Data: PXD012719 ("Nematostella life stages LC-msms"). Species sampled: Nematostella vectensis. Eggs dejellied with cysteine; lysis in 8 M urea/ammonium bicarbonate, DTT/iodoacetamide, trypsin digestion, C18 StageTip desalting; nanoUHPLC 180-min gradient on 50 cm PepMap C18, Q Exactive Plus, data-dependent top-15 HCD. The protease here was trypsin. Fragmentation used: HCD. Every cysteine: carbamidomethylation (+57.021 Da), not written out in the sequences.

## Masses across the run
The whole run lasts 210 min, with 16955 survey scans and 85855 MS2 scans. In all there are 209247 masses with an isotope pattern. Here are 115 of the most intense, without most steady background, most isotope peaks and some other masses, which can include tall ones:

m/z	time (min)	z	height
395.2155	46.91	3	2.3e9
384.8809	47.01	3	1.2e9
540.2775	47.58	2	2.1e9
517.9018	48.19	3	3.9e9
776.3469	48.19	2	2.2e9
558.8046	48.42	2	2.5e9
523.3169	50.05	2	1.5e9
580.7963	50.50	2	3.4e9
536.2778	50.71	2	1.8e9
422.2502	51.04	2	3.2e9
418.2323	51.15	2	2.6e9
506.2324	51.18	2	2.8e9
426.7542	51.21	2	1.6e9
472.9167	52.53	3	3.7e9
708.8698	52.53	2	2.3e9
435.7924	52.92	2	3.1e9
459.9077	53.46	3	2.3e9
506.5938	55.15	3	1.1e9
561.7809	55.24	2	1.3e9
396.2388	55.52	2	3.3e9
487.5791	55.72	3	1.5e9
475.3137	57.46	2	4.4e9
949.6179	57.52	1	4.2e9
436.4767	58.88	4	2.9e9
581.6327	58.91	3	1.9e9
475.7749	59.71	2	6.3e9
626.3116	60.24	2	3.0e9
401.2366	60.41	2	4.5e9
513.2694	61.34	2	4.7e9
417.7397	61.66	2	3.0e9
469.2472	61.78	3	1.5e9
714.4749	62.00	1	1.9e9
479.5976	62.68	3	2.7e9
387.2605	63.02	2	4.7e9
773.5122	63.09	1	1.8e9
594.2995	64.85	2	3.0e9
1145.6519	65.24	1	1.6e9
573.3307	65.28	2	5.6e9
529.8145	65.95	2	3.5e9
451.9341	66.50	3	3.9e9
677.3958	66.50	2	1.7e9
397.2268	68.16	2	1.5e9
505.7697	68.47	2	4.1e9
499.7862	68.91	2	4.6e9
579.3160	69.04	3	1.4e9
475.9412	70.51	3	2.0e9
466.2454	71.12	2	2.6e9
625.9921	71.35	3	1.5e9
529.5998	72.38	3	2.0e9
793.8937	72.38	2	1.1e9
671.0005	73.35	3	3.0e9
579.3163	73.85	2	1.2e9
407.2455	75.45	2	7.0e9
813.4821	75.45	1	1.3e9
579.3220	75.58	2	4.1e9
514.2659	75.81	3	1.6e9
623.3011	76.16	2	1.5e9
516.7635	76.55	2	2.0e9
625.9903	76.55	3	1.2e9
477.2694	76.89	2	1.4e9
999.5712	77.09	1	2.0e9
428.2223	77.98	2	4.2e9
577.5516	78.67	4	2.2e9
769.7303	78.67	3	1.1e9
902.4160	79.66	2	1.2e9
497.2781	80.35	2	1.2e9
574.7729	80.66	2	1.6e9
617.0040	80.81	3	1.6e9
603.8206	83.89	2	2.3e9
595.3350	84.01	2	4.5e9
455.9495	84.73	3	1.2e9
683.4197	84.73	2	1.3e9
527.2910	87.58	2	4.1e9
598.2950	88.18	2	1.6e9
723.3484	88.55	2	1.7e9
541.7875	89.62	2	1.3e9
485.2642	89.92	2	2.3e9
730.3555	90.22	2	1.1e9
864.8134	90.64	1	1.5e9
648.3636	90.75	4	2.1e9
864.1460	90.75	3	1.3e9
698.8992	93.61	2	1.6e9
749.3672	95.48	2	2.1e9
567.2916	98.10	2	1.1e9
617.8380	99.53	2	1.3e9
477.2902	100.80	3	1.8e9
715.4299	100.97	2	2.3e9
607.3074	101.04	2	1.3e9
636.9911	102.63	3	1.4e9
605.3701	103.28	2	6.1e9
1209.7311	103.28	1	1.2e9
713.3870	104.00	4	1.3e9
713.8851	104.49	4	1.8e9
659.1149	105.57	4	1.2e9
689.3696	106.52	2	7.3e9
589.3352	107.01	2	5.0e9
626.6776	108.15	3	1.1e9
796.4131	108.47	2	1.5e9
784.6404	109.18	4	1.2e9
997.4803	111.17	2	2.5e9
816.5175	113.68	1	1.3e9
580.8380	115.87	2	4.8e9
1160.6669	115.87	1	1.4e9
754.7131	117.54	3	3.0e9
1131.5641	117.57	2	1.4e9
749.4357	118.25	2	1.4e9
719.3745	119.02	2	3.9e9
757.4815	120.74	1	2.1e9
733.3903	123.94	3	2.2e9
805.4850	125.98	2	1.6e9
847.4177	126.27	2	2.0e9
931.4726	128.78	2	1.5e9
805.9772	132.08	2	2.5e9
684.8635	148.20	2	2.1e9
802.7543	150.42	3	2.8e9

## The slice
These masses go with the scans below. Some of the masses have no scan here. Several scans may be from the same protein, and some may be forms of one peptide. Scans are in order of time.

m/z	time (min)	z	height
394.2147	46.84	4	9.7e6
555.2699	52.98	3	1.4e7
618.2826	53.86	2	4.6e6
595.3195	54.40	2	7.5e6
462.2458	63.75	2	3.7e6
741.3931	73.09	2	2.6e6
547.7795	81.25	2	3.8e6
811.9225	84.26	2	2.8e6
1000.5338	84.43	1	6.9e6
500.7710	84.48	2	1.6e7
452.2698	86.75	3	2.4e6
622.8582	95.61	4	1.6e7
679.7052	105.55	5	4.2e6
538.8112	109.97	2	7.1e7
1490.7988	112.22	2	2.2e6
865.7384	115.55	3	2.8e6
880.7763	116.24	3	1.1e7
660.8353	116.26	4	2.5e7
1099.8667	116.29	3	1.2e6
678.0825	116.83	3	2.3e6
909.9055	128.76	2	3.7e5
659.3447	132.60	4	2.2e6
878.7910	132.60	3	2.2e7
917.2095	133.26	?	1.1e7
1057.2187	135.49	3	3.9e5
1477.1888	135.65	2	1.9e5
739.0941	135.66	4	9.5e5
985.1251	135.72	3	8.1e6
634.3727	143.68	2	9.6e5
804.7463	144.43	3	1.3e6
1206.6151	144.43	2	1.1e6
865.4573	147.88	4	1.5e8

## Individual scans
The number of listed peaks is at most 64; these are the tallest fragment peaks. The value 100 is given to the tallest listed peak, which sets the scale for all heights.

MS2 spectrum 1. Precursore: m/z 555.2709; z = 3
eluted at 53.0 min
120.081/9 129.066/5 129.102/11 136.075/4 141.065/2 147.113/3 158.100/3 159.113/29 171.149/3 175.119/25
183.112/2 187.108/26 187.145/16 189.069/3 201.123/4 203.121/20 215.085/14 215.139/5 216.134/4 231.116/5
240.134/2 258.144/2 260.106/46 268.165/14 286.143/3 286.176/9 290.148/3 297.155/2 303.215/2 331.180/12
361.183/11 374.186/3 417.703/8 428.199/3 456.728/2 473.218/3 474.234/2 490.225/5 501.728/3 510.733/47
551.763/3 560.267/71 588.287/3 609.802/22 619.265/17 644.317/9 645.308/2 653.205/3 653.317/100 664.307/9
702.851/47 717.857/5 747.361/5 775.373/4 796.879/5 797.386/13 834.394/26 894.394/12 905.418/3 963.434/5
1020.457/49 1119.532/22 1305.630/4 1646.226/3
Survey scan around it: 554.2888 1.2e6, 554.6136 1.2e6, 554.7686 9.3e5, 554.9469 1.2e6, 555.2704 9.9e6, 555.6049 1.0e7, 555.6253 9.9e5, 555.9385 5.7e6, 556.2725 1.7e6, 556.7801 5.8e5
Putative IDs: {"AGMVSVVGESKEEADR": 0.99}
Explained peaks: 129.066 [b2]; 159.113 [int. VS-CO]; 175.119 [y1]; 187.108 [int. VS]; 189.069 [int. GM]; 203.121 [int. MV-CO]; 216.134 [int. SK]; 231.116 [int. MV]; 240.134 [int. KE-H2O]; 258.144 [int. KE]; 260.106 [b3]; 268.165 [int. VSV-H2O]; 286.176 [int. VSV]; 290.148 [y2]; 361.183 [y3]; 374.186 [y6++]; 417.703 [y7++]; 428.199 [b5-H2O]; 473.218 [y8-H2O++]; 490.225 [y4]; 501.728 [y9-H2O++]; 510.733 [y9++]; 560.267 [y10++]; 609.802 [y11++]; 619.265 [y5]; 644.317 [y12-H2O++]; 653.317 [y12++]; 702.851 [y13++]; 747.361 [y6]; 796.879 [y15++]; 834.394 [y7]; 963.434 [y8]; 1020.457 [y9]; 1119.532 [y10]; 1305.630 [y12]

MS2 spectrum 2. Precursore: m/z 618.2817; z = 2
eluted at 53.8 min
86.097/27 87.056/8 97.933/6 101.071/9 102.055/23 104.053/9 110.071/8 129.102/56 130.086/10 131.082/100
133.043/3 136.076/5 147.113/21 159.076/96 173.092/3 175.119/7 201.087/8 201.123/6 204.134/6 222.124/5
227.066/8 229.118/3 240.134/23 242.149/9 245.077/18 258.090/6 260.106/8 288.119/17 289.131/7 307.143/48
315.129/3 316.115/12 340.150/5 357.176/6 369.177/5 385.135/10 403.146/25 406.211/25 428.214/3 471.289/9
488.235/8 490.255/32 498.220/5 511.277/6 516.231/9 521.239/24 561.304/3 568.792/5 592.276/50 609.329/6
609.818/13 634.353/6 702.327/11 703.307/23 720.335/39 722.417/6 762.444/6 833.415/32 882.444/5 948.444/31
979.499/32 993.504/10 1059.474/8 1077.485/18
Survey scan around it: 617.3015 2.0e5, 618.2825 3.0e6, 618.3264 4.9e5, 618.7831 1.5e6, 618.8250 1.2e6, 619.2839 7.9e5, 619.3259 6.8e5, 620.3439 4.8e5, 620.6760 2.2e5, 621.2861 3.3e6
Putative IDs: {"SAEDLQADVCK": 0.99}
Explained peaks: 86.097 [imm L/I]; 101.071 [imm Q]; 102.055 [imm E]; 129.102 [y1-H2O]; 130.086 [y1-NH3]; 131.082 [a2]; 133.043 [imm C(cam)]; 147.113 [y1]; 159.076 [b2]; 173.092 [int. AE-CO]; 201.087 [int. AE]; 201.123 [int. DL-CO]; 227.066 [int. ED-H2O]; 229.118 [int. DL]; 242.149 [int. LQ]; 245.077 [int. ED]; 260.106 [int. VC]; 288.119 [b3]; 289.131 [y2-H2O]; 307.143 [y2]; 315.129 [int. QAD]; 316.115 [int. AED]; 357.176 [int. DLQ]; 385.135 [b4-H2O]; 403.146 [b4]; 406.211 [y3]; 428.214 [int. DLQA]; 488.235 [a5]; 498.220 [b5-H2O]; 516.231 [b5]; 521.239 [y4]; 592.276 [y5]; 702.327 [y6-H2O]; 703.307 [y6-NH3]; 720.335 [y6]; 833.415 [y7]; 948.444 [y8]; 1059.474 [y9-H2O]; 1077.485 [y9]

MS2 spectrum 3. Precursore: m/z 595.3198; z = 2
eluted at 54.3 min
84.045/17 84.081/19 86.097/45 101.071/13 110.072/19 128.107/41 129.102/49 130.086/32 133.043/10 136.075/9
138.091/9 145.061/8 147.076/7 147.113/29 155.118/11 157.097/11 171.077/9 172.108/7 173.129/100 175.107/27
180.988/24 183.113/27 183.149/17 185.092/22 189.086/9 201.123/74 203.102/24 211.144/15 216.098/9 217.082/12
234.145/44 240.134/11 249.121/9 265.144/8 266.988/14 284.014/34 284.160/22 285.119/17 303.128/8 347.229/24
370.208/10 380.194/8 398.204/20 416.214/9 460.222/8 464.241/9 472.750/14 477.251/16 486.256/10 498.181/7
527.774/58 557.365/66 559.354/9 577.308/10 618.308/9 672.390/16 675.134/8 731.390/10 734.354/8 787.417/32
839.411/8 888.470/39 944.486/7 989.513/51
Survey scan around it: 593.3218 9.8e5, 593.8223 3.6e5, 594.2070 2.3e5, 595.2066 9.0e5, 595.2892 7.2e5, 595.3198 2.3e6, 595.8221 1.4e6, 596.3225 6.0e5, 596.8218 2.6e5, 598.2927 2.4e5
Putative IDs: {"VTTTDDPIISK": 0.99}
Explained peaks: 84.081 [imm K-NH3]; 86.097 [imm L/I]; 129.102 [y1-H2O]; 130.086 [y1-NH3]; 147.113 [y1]; 173.129 [a2]; 175.107 [int. TT-CO]; 183.113 [b2-H2O]; 183.149 [int. PI-CO]; 185.092 [int. TT-H2O]; 189.086 [int. TD-CO]; 201.123 [b2]; 203.102 [int. TT]; 211.144 [int. PI]; 217.082 [int. TD]; 234.145 [y2]; 284.160 [b3-H2O]; 347.229 [y3]; 486.256 [y9-H2O++]; 557.365 [y5]; 672.390 [y6]; 787.417 [y7]; 888.470 [y8]; 989.513 [y9]

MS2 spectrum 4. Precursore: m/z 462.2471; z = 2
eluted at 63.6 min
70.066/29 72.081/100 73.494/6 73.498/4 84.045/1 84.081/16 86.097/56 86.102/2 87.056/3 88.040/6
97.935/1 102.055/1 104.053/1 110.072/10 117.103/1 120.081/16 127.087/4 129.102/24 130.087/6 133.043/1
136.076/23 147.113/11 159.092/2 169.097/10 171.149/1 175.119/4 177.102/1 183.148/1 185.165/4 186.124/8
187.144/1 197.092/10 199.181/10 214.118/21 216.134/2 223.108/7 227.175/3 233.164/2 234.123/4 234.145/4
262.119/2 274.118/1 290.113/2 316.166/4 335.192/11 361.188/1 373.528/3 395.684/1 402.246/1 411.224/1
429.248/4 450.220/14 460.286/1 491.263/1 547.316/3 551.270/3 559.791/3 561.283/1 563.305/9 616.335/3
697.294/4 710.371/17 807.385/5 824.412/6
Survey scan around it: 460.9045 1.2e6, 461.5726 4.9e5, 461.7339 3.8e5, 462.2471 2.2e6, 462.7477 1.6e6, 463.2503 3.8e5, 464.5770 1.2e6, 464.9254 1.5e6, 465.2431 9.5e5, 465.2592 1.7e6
Putative IDs: {"VNFLDTSK": 0.99}
Explained peaks: 72.081 [imm V]; 84.081 [imm K-NH3]; 86.097 [imm L/I]; 87.056 [imm N]; 88.040 [imm D]; 120.081 [imm F]; 129.102 [y1-H2O]; 130.087 [y1-NH3]; 147.113 [y1]; 186.124 [a2]; 197.092 [b2-NH3]; 214.118 [b2]; 216.134 [y2-H2O]; 234.123 [int. NF-CO]; 234.145 [y2]; 262.119 [int. NF]; 335.192 [y3]; 361.188 [b3]; 450.220 [y4]; 563.305 [y5]; 710.371 [y6]; 807.385 [y7-NH3]; 824.412 [y7]

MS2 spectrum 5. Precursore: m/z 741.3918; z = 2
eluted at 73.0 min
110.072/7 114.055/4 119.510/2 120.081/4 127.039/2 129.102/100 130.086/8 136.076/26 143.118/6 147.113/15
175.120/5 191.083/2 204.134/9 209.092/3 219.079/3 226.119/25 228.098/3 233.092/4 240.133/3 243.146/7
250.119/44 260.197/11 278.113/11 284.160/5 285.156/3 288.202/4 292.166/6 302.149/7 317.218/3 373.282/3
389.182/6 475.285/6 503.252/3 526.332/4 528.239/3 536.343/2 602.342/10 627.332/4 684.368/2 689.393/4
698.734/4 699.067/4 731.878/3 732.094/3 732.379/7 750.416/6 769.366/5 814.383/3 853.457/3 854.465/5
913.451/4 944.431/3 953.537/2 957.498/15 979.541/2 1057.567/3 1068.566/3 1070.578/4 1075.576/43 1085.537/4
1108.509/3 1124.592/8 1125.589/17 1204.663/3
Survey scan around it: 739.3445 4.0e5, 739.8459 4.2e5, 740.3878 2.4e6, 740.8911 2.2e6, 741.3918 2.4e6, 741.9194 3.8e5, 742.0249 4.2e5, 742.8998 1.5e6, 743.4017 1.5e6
Putative IDs: {"NYKPLDFQGTLGK with an M+1 precursor": 0.99}
Explained peaks: 120.081 [imm F]; 129.102 [y1-H2O]; 130.086 [y1-NH3]; 136.076 [imm Y]; 147.113 [y1]; 204.134 [y2]; 250.119 [a2]; 278.113 [b2]; 317.218 [y3]; 389.182 [b3-NH3]; 475.285 [y5]; 602.342 [y11++]; 731.878 [precursor-H2O++]; 732.379 [precursor-NH3++]; 750.416 [y7]; 1057.567 [y10-H2O]; 1075.576 [y10]

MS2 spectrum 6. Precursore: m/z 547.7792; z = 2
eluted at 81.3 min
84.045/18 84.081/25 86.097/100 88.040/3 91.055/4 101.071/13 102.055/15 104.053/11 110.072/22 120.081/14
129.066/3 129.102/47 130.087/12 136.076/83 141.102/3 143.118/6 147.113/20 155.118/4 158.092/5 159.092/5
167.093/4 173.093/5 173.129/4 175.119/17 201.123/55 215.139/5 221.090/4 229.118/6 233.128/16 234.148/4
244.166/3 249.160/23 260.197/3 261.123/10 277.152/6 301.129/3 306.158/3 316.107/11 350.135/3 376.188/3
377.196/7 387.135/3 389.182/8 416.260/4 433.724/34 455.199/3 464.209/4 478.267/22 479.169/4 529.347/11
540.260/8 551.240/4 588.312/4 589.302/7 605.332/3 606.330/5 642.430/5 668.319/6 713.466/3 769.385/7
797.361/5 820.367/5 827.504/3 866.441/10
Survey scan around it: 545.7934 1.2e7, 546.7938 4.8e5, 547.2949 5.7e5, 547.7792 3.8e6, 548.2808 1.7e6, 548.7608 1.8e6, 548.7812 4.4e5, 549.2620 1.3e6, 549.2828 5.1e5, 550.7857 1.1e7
Putative IDs: {"DIPYQPFSK": 0.99}
Explained peaks: 84.045 [imm Q-NH3]; 84.081 [imm K-NH3]; 86.097 [imm L/I]; 88.040 [a1]; 101.071 [imm Q]; 120.081 [imm F]; 129.102 [y1-H2O]; 130.087 [y1-NH3]; 136.076 [imm Y]; 147.113 [y1]; 201.123 [a2]; 229.118 [b2]; 233.128 [int. PY-CO]; 234.148 [y2]; 261.123 [int. PY]; 376.188 [y6-H2O++]; 389.182 [int. PYQ]; 433.724 [y7++]; 478.267 [y4]; 588.312 [y5-H2O]; 589.302 [y5-NH3]; 606.330 [y5]; 769.385 [y6]; 866.441 [y7]

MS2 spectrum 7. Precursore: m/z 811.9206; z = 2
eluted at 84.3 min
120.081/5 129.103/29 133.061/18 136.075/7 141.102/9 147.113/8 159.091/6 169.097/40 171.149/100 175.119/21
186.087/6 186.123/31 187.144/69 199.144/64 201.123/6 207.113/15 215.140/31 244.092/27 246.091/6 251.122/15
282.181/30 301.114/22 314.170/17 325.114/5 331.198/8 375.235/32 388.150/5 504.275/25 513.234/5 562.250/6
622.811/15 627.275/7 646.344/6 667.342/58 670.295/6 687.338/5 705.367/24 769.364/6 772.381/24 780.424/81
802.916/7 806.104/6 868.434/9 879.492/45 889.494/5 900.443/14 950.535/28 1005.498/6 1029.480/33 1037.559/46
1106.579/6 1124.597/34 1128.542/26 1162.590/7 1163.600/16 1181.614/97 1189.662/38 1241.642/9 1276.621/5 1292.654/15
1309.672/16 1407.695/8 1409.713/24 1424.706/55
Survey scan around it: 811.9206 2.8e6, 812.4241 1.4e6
Putative IDs: {"VVDQGSSAVLYESLR": 0.99}
Explained peaks: 136.075 [imm Y]; 171.149 [a2]; 175.119 [y1]; 186.087 [int. QG]; 199.144 [b2]; 201.123 [int. SL]; 244.092 [int. DQ]; 301.114 [int. DQG]; 314.170 [b3]; 375.235 [y3]; 504.275 [y4]; 646.344 [y12-H2O++]; 667.342 [y5]; 780.424 [y6]; 802.916 [precursor-H2O++]; 879.492 [y7]; 950.535 [y8]; 1037.559 [y9]; 1106.579 [y10-H2O]; 1124.597 [y10]; 1163.600 [y11-H2O]; 1181.614 [y11]; 1292.654 [y12-NH3]; 1309.672 [y12]; 1424.706 [y13]

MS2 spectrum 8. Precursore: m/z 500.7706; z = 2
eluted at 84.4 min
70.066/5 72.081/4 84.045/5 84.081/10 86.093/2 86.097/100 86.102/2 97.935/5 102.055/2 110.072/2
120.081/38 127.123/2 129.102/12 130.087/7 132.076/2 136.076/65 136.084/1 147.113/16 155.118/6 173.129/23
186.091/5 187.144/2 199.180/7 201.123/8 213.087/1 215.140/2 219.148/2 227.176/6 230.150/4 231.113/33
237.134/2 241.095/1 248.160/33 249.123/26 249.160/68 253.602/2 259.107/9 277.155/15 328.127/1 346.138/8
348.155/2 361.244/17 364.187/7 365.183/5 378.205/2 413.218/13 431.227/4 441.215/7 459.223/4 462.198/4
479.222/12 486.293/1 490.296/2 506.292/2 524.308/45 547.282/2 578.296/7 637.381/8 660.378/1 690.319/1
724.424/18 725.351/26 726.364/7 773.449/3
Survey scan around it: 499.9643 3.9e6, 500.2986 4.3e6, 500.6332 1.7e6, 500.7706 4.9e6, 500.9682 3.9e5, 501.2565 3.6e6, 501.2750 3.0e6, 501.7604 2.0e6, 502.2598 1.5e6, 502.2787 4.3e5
Putative IDs: {"EFSIYLTK": 0.99}
Explained peaks: 84.045 [imm E-H2O]; 84.081 [imm K-NH3]; 86.097 [imm L/I]; 102.055 [a1]; 120.081 [imm F]; 129.102 [y1-H2O]; 130.087 [y1-NH3]; 136.076 [imm Y]; 147.113 [y1]; 173.129 [int. SI-CO]; 187.144 [int. LT-CO]; 201.123 [int. SI]; 215.140 [int. LT]; 230.150 [y2-H2O]; 248.160 [y2]; 249.123 [a2]; 249.160 [int. IY-CO]; 259.107 [b2-H2O]; 277.155 [int. IY]; 346.138 [b3-H2O]; 361.244 [y3]; 364.187 [int. SIY]; 378.205 [int. YLT]; 459.223 [b4-H2O]; 506.292 [y4-H2O]; 524.308 [y4]; 724.424 [y6]

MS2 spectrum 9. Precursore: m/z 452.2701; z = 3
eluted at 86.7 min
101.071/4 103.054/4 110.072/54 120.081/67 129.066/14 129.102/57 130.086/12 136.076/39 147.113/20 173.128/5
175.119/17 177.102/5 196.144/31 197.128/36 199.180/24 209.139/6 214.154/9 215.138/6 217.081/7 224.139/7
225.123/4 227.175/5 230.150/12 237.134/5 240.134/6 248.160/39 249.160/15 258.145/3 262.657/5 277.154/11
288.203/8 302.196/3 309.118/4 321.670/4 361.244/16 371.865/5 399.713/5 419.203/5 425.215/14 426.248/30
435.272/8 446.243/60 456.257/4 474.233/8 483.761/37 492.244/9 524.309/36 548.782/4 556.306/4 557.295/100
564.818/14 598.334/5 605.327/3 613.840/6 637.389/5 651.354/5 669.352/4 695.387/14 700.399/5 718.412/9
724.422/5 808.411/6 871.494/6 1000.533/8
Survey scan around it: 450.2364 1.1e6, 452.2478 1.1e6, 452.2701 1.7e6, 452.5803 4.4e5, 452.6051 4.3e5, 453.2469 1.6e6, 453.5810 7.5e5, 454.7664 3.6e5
Against scan 8, the neutral mass is about 354.26 Da heavier. Shared peaks include that scan's y1, y2, y3, y4 and y6.
Putative IDs: {"LIKEFSIYLTK": 0.99}
Explained peaks: 120.081 [imm F]; 129.102 [y1-H2O]; 130.086 [y1-NH3]; 136.076 [imm Y]; 147.113 [y1]; 199.180 [a2]; 227.175 [b2]; 230.150 [y2-H2O]; 248.160 [y2]; 262.657 [y4++]; 361.244 [y3]; 492.244 [int. KEFS]; 524.309 [y4]; 556.306 [y9-NH3++]; 564.818 [y9++]; 637.389 [y5]; 700.399 [b6-H2O]; 718.412 [b6]; 724.422 [y6]; 871.494 [y7]; 1000.533 [y8]

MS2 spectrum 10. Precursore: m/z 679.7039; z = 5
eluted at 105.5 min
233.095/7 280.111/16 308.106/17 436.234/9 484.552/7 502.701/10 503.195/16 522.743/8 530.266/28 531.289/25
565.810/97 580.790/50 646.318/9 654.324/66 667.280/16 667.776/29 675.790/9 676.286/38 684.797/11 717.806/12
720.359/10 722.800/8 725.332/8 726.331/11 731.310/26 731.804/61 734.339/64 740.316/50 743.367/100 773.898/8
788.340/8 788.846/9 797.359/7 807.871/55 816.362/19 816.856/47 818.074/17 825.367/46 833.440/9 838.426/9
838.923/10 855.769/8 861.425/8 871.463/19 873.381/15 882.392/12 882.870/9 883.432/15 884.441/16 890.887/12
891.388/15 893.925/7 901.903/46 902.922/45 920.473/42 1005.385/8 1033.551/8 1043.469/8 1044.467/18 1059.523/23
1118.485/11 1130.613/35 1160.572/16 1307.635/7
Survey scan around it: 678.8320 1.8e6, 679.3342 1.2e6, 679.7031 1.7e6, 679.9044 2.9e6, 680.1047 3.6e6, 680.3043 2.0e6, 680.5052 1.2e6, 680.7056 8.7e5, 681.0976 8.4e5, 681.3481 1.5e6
Putative IDs: {"QGSSHDWSHITDQIGMFCFTGMKPDQVER": 0.90}
Explained peaks: 280.111 [int. FC-CO]; 308.106 [int. FC]; 436.234 [y7++]; 502.701 [b9-H2O++]; 503.195 [b9-NH3++]; 530.266 [y9++]; 531.289 [y4]; 580.790 [y10++]; 646.318 [y5]; 654.324 [y11++]; 667.280 [b12-H2O++]; 667.776 [b12-NH3++]; 676.286 [b12++]; 725.332 [y12-H2O++]; 731.310 [b13-H2O++]; 731.804 [b13-NH3++]; 734.339 [y12++]; 740.316 [b13++]; 743.367 [y6]; 788.340 [b14-NH3++]; 788.846 [b14-NH3++ isotope]; 807.871 [y13++]; 816.362 [b15-H2O++]; 816.856 [b15-NH3++]; 825.367 [b15++]; 871.463 [y7]; 890.887 [b16++]; 891.388 [b16++ isotope]; 901.903 [y15++]; 1005.385 [b9-NH3]; 1059.523 [y9]; 1160.572 [y10]; 1307.635 [y11]

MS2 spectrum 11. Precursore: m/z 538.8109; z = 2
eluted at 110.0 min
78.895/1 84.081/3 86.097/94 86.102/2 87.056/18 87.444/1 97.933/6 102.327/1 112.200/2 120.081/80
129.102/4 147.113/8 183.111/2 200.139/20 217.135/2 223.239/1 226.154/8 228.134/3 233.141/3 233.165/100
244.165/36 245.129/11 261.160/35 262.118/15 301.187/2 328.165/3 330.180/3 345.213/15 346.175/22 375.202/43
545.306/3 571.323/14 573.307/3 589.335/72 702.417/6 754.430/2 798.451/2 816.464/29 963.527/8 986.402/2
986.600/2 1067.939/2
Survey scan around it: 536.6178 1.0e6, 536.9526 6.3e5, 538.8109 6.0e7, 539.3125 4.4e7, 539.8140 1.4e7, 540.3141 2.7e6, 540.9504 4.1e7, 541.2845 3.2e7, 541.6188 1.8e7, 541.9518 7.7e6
Putative IDs: unidentified

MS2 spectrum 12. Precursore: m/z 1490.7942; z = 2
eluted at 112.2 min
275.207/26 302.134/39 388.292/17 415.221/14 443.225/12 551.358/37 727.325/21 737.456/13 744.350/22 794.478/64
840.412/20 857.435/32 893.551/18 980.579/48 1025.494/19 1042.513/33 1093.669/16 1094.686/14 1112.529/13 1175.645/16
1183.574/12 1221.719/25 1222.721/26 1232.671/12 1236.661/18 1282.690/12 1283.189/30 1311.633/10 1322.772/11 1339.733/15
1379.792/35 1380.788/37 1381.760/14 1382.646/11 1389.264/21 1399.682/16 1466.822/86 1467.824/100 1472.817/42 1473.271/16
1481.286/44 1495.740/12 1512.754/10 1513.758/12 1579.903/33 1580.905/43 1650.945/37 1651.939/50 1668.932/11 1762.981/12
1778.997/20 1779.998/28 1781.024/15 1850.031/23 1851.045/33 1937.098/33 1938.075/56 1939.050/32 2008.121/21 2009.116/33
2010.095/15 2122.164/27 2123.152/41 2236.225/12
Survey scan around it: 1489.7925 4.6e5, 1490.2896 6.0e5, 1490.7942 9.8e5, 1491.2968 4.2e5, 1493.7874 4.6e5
Putative IDs: {"SDVITNNLNASAQAISGTGALSVGSVYLKK with an M+2 precursor": 0.60, "SDVITNNLN[+0.9840]ASAQAISGTGALSVGSVYLKK with an M+1 precursor": 0.20, "SDVITNNLNASAQ[+0.9840]AISGTGALSVGSVYLKK with an M+1 precursor": 0.15}
Explained peaks (best match): 275.207 [y2]; 302.134 [b3]; 388.292 [y3]; 415.221 [b4]; 443.225 [int. ITNN]; 551.358 [y4]; 727.325 [b7-NH3]; 737.456 [y6]; 744.350 [b7]; 794.478 [y7]; 840.412 [b8-NH3]; 857.435 [b8]; 893.551 [y8]; 980.579 [y9]; 1025.494 [b10-NH3]; 1042.513 [b10]; 1093.669 [y10]; 1112.529 [b11-NH3]; 1183.574 [b12-NH3]; 1221.719 [y12]; 1222.721 [y12 isotope]; 1282.690 [y26++]; 1283.189 [y26++ isotope]; 1311.633 [b13-NH3]; 1322.772 [y13]; 1379.792 [y14]; 1380.788 [y14 isotope]; 1382.646 [b14-NH3]; 1399.682 [b14]; 1466.822 [y15]; 1467.824 [y15 isotope]; 1481.286 [precursor-NH3++]; 1495.740 [b15-NH3]; 1512.754 [b15]; 1513.758 [b15 isotope]; 1579.903 [y16]; 1580.905 [y16 isotope]; 1650.945 [y17]; 1651.939 [y17 isotope]; 1778.997 [y18]; 1779.998 [y18 isotope]; 1850.031 [y19]; 1851.045 [y19 isotope]; 1937.098 [y20]; 2008.121 [y21]; 2009.116 [y21 isotope]; 2122.164 [y22]; 2123.152 [y22 isotope]

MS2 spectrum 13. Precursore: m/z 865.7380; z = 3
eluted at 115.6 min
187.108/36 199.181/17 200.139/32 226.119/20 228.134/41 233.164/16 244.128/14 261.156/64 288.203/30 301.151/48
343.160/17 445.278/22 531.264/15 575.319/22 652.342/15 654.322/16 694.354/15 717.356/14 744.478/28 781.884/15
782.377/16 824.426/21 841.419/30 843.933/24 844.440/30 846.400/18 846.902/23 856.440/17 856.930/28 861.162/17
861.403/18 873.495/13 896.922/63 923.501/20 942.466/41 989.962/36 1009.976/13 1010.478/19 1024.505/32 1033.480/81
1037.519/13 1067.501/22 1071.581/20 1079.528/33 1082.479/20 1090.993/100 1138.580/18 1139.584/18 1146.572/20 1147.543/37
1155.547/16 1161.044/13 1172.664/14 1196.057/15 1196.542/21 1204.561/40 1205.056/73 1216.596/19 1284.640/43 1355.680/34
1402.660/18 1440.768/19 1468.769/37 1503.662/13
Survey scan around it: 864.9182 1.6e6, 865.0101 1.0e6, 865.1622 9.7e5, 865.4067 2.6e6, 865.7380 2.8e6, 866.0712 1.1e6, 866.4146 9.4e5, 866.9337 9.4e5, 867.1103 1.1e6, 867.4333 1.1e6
Putative IDs: {"SVNLDSWTEEQMASIQSWGNRR with an M+1 precursor": 0.90}
Explained peaks: 187.108 [b2]; 301.151 [b3]; 343.160 [int. NLD]; 717.356 [y12++]; 781.884 [y13++]; 846.400 [y14++]; 846.902 [y14++ isotope]; 896.922 [y15++]; 989.962 [y16++]; 1033.480 [y17++]; 1082.479 [y18-NH3++]; 1090.993 [y18++]; 1147.543 [y19++]; 1196.057 [y20-NH3++]; 1204.561 [y20++]; 1205.056 [y20++ isotope]

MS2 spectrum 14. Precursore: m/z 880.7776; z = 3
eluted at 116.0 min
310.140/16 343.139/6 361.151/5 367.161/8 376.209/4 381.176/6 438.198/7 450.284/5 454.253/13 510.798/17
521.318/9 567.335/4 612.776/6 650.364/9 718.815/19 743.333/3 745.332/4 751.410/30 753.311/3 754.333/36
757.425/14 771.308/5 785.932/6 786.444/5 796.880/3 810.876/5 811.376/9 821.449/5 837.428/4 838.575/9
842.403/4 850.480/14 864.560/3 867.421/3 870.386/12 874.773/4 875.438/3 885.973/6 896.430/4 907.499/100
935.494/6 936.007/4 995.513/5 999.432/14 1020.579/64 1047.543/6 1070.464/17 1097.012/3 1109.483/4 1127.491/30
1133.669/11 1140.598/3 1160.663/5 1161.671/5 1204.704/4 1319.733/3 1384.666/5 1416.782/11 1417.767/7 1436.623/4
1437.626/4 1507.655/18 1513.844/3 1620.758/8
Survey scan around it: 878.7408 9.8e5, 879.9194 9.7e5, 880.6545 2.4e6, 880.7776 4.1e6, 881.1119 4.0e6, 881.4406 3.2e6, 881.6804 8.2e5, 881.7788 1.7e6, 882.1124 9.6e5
Putative IDs: {"SSWWSHVEAGPPDAILGVTEAFKR": 0.99}
Explained peaks: 310.140 [int. PPD]; 343.139 [b3-H2O]; 361.151 [b3]; 367.161 [int. GPPD]; 376.209 [y6++]; 381.176 [int. PPDA]; 450.284 [y3]; 454.253 [y8++]; 510.798 [y9++]; 521.318 [y4]; 567.335 [y10++]; 612.776 [b11++]; 650.364 [y5]; 718.815 [b13++]; 745.332 [b14-H2O++]; 751.410 [y6]; 753.311 [b6-H2O]; 754.333 [b14++]; 757.425 [y14++]; 785.932 [y15++]; 810.876 [b15++]; 811.376 [b15++ isotope]; 821.449 [y16++]; 850.480 [y7]; 867.421 [b16++]; 870.386 [b7]; 874.773 [precursor-H2O+++]; 885.973 [y17++]; 907.499 [y8]; 995.513 [y19-NH3++]; 999.432 [b8]; 1020.579 [y9]; 1047.543 [y20++]; 1070.464 [b9]; 1109.483 [b10-H2O]; 1127.491 [b10]; 1133.669 [y10]; 1140.598 [y21++]; 1204.704 [y11]; 1319.733 [y12]; 1416.782 [y13]; 1436.623 [b13]; 1437.626 [b13 isotope]; 1507.655 [b14]; 1513.844 [y14]; 1620.758 [b15]

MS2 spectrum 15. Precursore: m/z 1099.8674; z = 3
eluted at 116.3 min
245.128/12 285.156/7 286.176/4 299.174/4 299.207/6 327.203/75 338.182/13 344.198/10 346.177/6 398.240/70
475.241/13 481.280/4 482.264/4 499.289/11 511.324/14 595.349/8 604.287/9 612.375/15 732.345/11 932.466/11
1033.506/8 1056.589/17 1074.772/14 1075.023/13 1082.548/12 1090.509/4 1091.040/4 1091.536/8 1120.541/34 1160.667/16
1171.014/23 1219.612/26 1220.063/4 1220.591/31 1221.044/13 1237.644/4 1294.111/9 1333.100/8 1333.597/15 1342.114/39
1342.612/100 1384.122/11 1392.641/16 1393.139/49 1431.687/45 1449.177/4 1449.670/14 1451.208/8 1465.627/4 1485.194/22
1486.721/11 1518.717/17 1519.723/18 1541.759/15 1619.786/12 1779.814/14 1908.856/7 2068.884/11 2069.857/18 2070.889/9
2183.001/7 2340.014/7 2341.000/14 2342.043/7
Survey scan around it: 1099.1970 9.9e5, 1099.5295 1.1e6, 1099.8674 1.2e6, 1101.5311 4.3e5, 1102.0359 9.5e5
Putative IDs: {"NVLAITPFVGTLCECTSPDVSTSLQEHYR with an M+3 precursor": 0.99}
Explained peaks: 245.128 [int. PF]; 286.176 [int. AIT]; 299.207 [a3]; 327.203 [b3]; 338.182 [y2]; 344.198 [int. PFV]; 346.177 [int. TPF]; 398.240 [b4]; 475.241 [y3]; 511.324 [b5]; 595.349 [b6-NH3]; 604.287 [y4]; 612.375 [b6]; 732.345 [y5]; 932.466 [y7]; 1033.506 [y8]; 1120.541 [y9]; 1219.612 [y10]; 1220.063 [y21++]; 1333.100 [y23-H2O++]; 1333.597 [y23-NH3++]; 1342.114 [y23++]; 1342.612 [y23++ isotope]; 1384.122 [y24-NH3++]; 1392.641 [y24++]; 1393.139 [y24++ isotope]; 1431.687 [y12]; 1449.177 [y25++]; 1449.670 [y25++ isotope]; 1518.717 [y13]; 1519.723 [y13 isotope]; 1619.786 [y14]; 1779.814 [y15]; 1908.856 [y16]; 2068.884 [y17]; 2340.014 [y20]; 2341.000 [y20 isotope]

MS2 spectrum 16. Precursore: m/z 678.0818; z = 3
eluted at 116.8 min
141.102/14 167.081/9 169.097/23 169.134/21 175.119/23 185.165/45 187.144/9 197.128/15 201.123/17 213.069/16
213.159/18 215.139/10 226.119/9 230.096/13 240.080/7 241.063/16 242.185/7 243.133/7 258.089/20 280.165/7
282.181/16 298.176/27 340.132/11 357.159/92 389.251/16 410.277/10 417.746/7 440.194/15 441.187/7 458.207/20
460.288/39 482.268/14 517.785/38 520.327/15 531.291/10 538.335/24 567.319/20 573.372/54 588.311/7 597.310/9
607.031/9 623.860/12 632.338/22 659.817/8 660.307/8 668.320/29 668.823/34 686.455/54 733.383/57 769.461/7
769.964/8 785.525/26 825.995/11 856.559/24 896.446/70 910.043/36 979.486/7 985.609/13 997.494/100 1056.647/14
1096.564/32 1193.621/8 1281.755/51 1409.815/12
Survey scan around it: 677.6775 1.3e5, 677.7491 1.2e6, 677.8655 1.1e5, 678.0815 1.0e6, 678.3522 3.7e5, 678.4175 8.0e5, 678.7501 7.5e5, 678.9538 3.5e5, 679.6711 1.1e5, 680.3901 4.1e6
Putative IDs: {"VLPALKQPQAEAVLLALTR with an M+1 precursor": 0.99}
Explained peaks: 175.119 [y1]; 185.165 [a2]; 213.159 [b2]; 282.181 [int. LPA]; 389.251 [y3]; 410.277 [int. PALK]; 460.288 [y4]; 538.335 [int. PALKQ]; 573.372 [y5]; 607.031 [y17+++]; 623.860 [b12++]; 686.455 [y6]; 769.461 [y14++]; 769.964 [y14++ isotope]; 785.525 [y7]; 825.995 [y15++]; 856.559 [y8]; 910.043 [y17++]; 985.609 [y9]; 1056.647 [y10]; 1281.755 [y12]; 1409.815 [y13]

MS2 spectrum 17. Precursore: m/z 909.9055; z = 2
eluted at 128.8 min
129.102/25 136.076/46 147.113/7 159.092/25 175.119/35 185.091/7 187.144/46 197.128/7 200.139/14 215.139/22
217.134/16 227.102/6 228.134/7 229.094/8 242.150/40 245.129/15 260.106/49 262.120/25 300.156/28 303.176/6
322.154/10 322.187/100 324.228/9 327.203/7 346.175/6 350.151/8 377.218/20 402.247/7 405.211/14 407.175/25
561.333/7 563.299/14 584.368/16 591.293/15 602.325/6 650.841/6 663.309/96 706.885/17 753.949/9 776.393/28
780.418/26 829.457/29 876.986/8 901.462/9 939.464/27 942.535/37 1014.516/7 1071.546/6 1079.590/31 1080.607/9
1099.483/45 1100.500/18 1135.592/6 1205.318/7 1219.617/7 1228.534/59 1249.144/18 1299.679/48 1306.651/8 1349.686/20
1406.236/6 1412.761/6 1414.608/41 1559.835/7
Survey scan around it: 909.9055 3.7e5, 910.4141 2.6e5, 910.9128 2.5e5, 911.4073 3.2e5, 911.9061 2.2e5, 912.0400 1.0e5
Putative IDs: {"AGLYWECYLPEDFR": 0.90}
Explained peaks: 136.076 [imm Y]; 159.092 [imm W]; 175.119 [y1]; 227.102 [int. PE]; 242.150 [b3]; 322.154 [int. YW-CO]; 322.187 [y2]; 350.151 [int. YW]; 377.218 [a4]; 405.211 [b4]; 563.299 [a5]; 591.293 [b5]; 663.309 [y5]; 776.393 [y6]; 939.464 [y7]; 1099.483 [y8]; 1228.534 [y9]; 1414.608 [y10]

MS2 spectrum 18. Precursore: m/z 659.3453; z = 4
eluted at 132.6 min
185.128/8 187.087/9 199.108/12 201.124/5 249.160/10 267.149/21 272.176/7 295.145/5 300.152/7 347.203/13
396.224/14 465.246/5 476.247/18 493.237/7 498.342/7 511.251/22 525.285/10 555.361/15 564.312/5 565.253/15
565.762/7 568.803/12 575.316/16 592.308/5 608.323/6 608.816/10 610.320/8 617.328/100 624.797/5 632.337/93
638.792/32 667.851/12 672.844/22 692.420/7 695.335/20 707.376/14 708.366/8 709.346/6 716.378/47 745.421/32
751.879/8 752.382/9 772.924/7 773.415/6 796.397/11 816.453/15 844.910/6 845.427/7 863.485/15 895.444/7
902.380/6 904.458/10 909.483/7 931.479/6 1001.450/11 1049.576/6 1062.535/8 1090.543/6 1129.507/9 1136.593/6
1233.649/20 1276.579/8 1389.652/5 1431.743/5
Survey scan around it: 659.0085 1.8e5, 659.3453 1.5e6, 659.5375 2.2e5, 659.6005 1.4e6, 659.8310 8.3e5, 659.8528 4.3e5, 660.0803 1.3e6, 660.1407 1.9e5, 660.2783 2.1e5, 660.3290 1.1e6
Putative IDs: {"FFPGIQDVWLPTPSWGNHGPILR": 0.99}
Explained peaks: 267.149 [a2]; 295.145 [b2]; 396.224 [int. PGIQ]; 498.342 [y4]; 511.251 [int. PGIQD]; 525.285 [y9++]; 555.361 [y5]; 568.803 [y10++]; 608.323 [y11-H2O++]; 608.816 [y11-NH3++]; 610.320 [int. PGIQDV]; 617.328 [y11++]; 667.851 [y12++]; 692.420 [y6]; 707.376 [y13-H2O++]; 716.378 [y13++]; 772.924 [y14++]; 863.485 [y8]; 904.458 [b8]; 1049.576 [y9]; 1062.535 [a9]; 1090.543 [b9]; 1136.593 [y10]; 1233.649 [y11]; 1431.743 [y13]

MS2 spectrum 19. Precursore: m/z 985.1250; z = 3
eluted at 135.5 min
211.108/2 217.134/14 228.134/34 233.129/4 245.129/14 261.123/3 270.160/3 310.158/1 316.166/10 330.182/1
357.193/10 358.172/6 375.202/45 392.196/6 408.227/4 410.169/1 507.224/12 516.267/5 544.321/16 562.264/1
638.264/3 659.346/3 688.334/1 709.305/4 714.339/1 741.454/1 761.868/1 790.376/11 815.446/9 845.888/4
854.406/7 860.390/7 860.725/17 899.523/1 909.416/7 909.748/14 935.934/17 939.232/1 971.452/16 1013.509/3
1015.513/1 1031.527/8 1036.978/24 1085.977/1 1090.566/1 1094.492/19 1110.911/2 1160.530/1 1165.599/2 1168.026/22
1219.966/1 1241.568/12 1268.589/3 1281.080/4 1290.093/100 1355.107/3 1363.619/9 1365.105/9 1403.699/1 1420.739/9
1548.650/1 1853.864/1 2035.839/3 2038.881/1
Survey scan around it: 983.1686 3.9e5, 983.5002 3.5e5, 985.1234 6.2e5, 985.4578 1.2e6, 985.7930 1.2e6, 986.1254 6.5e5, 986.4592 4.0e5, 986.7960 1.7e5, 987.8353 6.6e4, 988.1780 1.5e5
Putative IDs: {"NLFPFFDMAYQGFATGDTDRDAQAVR": 0.99}
Explained peaks: 211.108 [b2-NH3]; 217.134 [int. FP-CO]; 228.134 [b2]; 245.129 [int. FP]; 330.182 [y6++]; 357.193 [b3-H2O]; 358.172 [b3-NH3]; 375.202 [b3]; 392.196 [int. FPF]; 408.227 [y7++]; 410.169 [int. FFD]; 507.224 [int. PFFD]; 516.267 [y9++]; 544.321 [y5]; 638.264 [int. PFFDM]; 659.346 [y6]; 688.334 [y13++]; 709.305 [int. PFFDMA]; 761.868 [y14++]; 790.376 [y15++]; 815.446 [y7]; 845.888 [y16-NH3++]; 854.406 [y16++]; 860.390 [y23+++]; 860.725 [y23+++ isotope]; 909.416 [y24+++]; 909.748 [y24+++ isotope]; 935.934 [y17++]; 971.452 [y18++]; 1013.509 [y9-H2O]; 1031.527 [y9]; 1036.978 [y19++]; 1085.977 [y20-NH3++]; 1094.492 [y20++]; 1168.026 [y21++]; 1241.568 [y22++]; 1281.080 [y23-H2O++]; 1290.093 [y23++]; 1355.107 [y24-NH3++]; 1363.619 [y24++]; 1853.864 [y17-NH3]

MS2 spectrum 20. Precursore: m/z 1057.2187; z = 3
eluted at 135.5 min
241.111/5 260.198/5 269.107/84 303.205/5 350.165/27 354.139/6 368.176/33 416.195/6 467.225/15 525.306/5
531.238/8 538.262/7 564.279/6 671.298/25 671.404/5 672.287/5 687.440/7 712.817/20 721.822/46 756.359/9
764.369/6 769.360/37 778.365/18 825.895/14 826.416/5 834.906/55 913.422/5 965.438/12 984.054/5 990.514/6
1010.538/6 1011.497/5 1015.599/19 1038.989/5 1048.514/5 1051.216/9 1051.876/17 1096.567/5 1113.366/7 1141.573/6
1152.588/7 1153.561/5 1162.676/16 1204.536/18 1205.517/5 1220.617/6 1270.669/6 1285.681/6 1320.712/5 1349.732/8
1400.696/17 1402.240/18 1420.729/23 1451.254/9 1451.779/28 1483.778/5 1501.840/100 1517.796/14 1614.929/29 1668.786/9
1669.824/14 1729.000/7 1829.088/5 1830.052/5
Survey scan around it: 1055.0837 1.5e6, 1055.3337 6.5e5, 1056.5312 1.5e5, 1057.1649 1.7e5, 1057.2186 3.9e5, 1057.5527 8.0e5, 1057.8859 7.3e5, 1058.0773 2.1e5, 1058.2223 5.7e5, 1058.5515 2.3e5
Putative IDs: {"HMVYADDTSALHTILPNQFGASLLNSLLK": 0.90}
Explained peaks: 241.111 [a2]; 260.198 [y2]; 269.107 [b2]; 350.165 [b3-H2O]; 368.176 [b3]; 531.238 [b4]; 671.298 [b12++]; 687.440 [y6]; 712.817 [b13-H2O++]; 721.822 [b13++]; 769.360 [b14-H2O++]; 778.365 [b14++]; 825.895 [b15-H2O++]; 834.906 [b15++]; 1051.216 [precursor-H2O+++]; 1162.676 [y11]; 1204.536 [b11]; 1501.840 [y14]; 1614.929 [y15]

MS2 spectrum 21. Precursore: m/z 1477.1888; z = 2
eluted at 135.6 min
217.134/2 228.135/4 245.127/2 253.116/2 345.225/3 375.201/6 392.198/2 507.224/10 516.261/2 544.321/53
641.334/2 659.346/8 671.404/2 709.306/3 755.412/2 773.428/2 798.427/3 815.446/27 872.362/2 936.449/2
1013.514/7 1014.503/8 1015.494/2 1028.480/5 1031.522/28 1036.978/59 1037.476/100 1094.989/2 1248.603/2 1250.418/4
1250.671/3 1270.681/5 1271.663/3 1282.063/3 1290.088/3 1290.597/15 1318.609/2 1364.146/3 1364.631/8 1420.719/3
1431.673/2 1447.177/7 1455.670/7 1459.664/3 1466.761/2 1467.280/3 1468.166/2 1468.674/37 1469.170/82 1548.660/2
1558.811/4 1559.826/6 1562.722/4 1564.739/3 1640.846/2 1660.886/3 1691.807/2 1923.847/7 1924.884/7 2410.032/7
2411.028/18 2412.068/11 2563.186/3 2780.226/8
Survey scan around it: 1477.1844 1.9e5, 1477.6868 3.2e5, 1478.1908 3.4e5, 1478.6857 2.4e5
The same neutral mass as scan 19, at another charge and at about the same time. Shared peaks include that scan's b2, b3, y5, y6, y7, y9, y19++ and y23++.
Putative IDs: {"NLFPFFDMAYQGFATGDTDRDAQAVR": 0.90}
Explained peaks: 217.134 [int. FP-CO]; 228.135 [b2]; 245.127 [int. FP]; 345.225 [y3]; 375.201 [b3]; 392.198 [int. FPF]; 507.224 [int. PFFD]; 544.321 [y5]; 641.334 [y6-H2O]; 659.346 [y6]; 709.306 [int. PFFDMA]; 798.427 [y7-NH3]; 815.446 [y7]; 1013.514 [y9-H2O]; 1014.503 [y9-NH3]; 1031.522 [y9]; 1036.978 [y19++]; 1037.476 [y19++ isotope]; 1290.088 [y23++]; 1468.166 [precursor-H2O++]; 1468.674 [precursor-NH3++]; 1469.170 [precursor-NH3++ isotope]; 1562.722 [y15-NH3]; 1924.884 [y18-NH3]; 2410.032 [b21]; 2411.028 [b21 isotope]

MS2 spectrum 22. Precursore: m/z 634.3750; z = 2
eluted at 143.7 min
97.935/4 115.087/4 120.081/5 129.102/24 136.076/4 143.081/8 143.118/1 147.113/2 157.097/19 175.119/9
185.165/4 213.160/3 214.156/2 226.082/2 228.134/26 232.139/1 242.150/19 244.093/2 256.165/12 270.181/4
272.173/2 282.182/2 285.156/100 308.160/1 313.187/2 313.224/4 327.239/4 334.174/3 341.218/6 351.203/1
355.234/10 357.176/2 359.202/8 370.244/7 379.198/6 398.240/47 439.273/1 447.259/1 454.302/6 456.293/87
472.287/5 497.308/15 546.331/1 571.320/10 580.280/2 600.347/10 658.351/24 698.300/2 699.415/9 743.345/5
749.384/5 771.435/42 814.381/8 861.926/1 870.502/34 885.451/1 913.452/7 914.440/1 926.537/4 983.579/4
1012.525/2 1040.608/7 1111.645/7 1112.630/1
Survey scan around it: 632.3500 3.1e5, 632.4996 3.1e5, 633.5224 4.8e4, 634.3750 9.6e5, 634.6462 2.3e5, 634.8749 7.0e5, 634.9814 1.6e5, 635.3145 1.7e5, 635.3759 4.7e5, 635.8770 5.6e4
Putative IDs: {"[+43.0058]-IAGLVLSDPALR": 0.90}
Explained peaks: 129.102 [a1]; 157.097 [b1]; 175.119 [y1]; 185.165 [int. LV-CO]; 213.160 [int. LV]; 228.134 [b2]; 242.150 [int. AGL]; 270.181 [int. GLV]; 282.182 [int. PAL]; 285.156 [b3]; 341.218 [int. AGLV]; 370.244 [a4]; 398.240 [b4]; 456.293 [y4]; 497.308 [b5]; 571.320 [y5]; 658.351 [y6]; 771.435 [y7]; 870.502 [y8]; 983.579 [y9]; 1040.608 [y10]; 1111.645 [y11]

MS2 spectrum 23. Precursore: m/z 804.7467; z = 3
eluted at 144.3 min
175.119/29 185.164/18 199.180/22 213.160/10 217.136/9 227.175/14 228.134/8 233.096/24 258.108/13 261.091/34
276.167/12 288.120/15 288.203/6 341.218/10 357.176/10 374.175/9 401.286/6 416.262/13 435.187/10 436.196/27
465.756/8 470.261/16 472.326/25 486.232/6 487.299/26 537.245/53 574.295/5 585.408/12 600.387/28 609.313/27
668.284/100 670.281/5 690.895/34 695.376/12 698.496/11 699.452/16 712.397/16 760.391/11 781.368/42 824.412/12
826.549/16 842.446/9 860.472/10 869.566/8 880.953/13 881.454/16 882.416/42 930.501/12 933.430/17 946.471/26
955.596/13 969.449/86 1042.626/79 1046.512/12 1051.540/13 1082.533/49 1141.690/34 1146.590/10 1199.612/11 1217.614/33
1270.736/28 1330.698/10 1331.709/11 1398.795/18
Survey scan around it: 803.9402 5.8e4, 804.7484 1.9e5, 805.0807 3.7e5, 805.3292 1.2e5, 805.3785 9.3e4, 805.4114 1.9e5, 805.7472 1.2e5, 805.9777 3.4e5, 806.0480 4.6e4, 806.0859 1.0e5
Putative IDs: {"LLSQGNVFATDAIISTLMTCTR": 0.99}
Explained peaks: 175.119 [y1]; 199.180 [a2]; 227.175 [b2]; 233.096 [int. MT]; 276.167 [y2]; 288.120 [int. ATD]; 435.187 [int. FATD]; 436.196 [y3]; 537.245 [y4]; 668.284 [y5]; 695.376 [b7-NH3]; 712.397 [b7]; 781.368 [y6]; 842.446 [b8-NH3]; 882.416 [y7]; 930.501 [b9]; 969.449 [y8]; 1082.533 [y9]; 1199.612 [b12-H2O]; 1217.614 [b12]; 1330.698 [b13]; 1331.709 [b13 isotope]

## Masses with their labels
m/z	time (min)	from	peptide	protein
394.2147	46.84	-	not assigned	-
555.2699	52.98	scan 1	AGMVSVVGESKEEADR	Aspartate aminotransferase (A7RMR5)
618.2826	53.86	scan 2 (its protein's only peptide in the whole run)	SAEDLQADVCK	Arsenite methyltransferase (A7RZB1) (rests on one peptide)
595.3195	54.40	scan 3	VTTTDDPIISK	v1g235689
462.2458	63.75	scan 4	VNFLDTSK	v1g235689
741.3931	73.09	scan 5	NYKPLDFQGTLGK with an M+1 precursor	G-protein coupled receptors family 1 profile domain-containing protein (A7SDA7)
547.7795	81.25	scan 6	DIPYQPFSK	v1g235689
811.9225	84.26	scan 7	VVDQGSSAVLYESLR	G-protein coupled receptors family 1 profile domain-containing protein (A7SDA7)
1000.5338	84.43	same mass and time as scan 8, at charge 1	EFSIYLTK	Aspartate aminotransferase (A7RMR5)
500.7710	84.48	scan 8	EFSIYLTK	Aspartate aminotransferase (A7RMR5)
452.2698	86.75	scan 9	LIKEFSIYLTK	Aspartate aminotransferase (A7RMR5)
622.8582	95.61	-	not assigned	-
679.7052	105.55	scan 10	QGSSHDWSHITDQIGMFCFTGMKPDQVER	Aspartate aminotransferase (A7RMR5)
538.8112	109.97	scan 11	not assigned	-
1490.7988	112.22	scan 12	SDVITNNLNASAQAISGTGALSVGSVYLKK with an M+2 precursor (uncertain)	Aspartate aminotransferase (A7RMR5)
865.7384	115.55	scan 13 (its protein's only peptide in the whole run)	SVNLDSWTEEQMASIQSWGNRR with an M+1 precursor	Arf-GAP domain-containing protein (A7ST58) (rests on one peptide)
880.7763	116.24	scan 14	SSWWSHVEAGPPDAILGVTEAFKR	Aspartate aminotransferase (A7RMR5)
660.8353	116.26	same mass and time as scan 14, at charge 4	SSWWSHVEAGPPDAILGVTEAFKR	Aspartate aminotransferase (A7RMR5)
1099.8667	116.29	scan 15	NVLAITPFVGTLCECTSPDVSTSLQEHYR with an M+3 precursor	G-protein coupled receptors family 1 profile domain-containing protein (A7SDA7)
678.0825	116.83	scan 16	VLPALKQPQAEAVLLALTR with an M+1 precursor	G-protein coupled receptors family 1 profile domain-containing protein (A7SDA7)
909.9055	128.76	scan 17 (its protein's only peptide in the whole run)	AGLYWECYLPEDFR	Arf-GAP domain-containing protein (A7ST58) (rests on one peptide)
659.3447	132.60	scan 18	FFPGIQDVWLPTPSWGNHGPILR	Aspartate aminotransferase (A7RMR5)
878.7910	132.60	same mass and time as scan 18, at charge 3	FFPGIQDVWLPTPSWGNHGPILR	Aspartate aminotransferase (A7RMR5)
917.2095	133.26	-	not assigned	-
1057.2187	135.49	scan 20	HMVYADDTSALHTILPNQFGASLLNSLLK	G-protein coupled receptors family 1 profile domain-containing protein (A7SDA7)
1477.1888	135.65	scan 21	NLFPFFDMAYQGFATGDTDRDAQAVR	Aspartate aminotransferase (A7RMR5)
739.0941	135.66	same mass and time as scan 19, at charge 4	NLFPFFDMAYQGFATGDTDRDAQAVR	Aspartate aminotransferase (A7RMR5)
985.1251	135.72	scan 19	NLFPFFDMAYQGFATGDTDRDAQAVR	Aspartate aminotransferase (A7RMR5)
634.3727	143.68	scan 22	[+43.0058]-IAGLVLSDPALR	Aspartate aminotransferase (A7RMR5)
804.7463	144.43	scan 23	LLSQGNVFATDAIISTLMTCTR	v1g235689
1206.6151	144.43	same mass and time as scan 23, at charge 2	LLSQGNVFATDAIISTLMTCTR	v1g235689
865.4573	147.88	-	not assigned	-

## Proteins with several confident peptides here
- Scans 1, 8, 9, 10, 12, 14, 18, 19, 21 and 22: 9 peptides of Aspartate aminotransferase (NEMVEDRAFT_v1g86861, A7RMR5). These scans cover residues 8-31, 93-145, 212-237, 263-278, 301-312 and 340-379 of its 405 residues.
- Scans 3, 4, 6 and 23: 4 peptides of Eukaryotic translation initiation factor 3 subunit D (v1g235689, A7SMR1). These scans cover residues 30-38, 237-269 and 461-468 of its 563 residues.
- Scans 5, 7, 15, 16 and 20: 5 peptides of G-protein coupled receptors family 1 profile domain-containing protein (NEMVEDRAFT_v1g244471, A7SDA7). These scans cover residues 532-544, 666-684, 709-752 and 794-822 of its 975 residues.
- Scans 13 and 17: 2 peptides of Arf-GAP domain-containing protein (NEMVEDRAFT_v1g130736, A7ST58). These scans cover residues 71-106 of its 133 residues.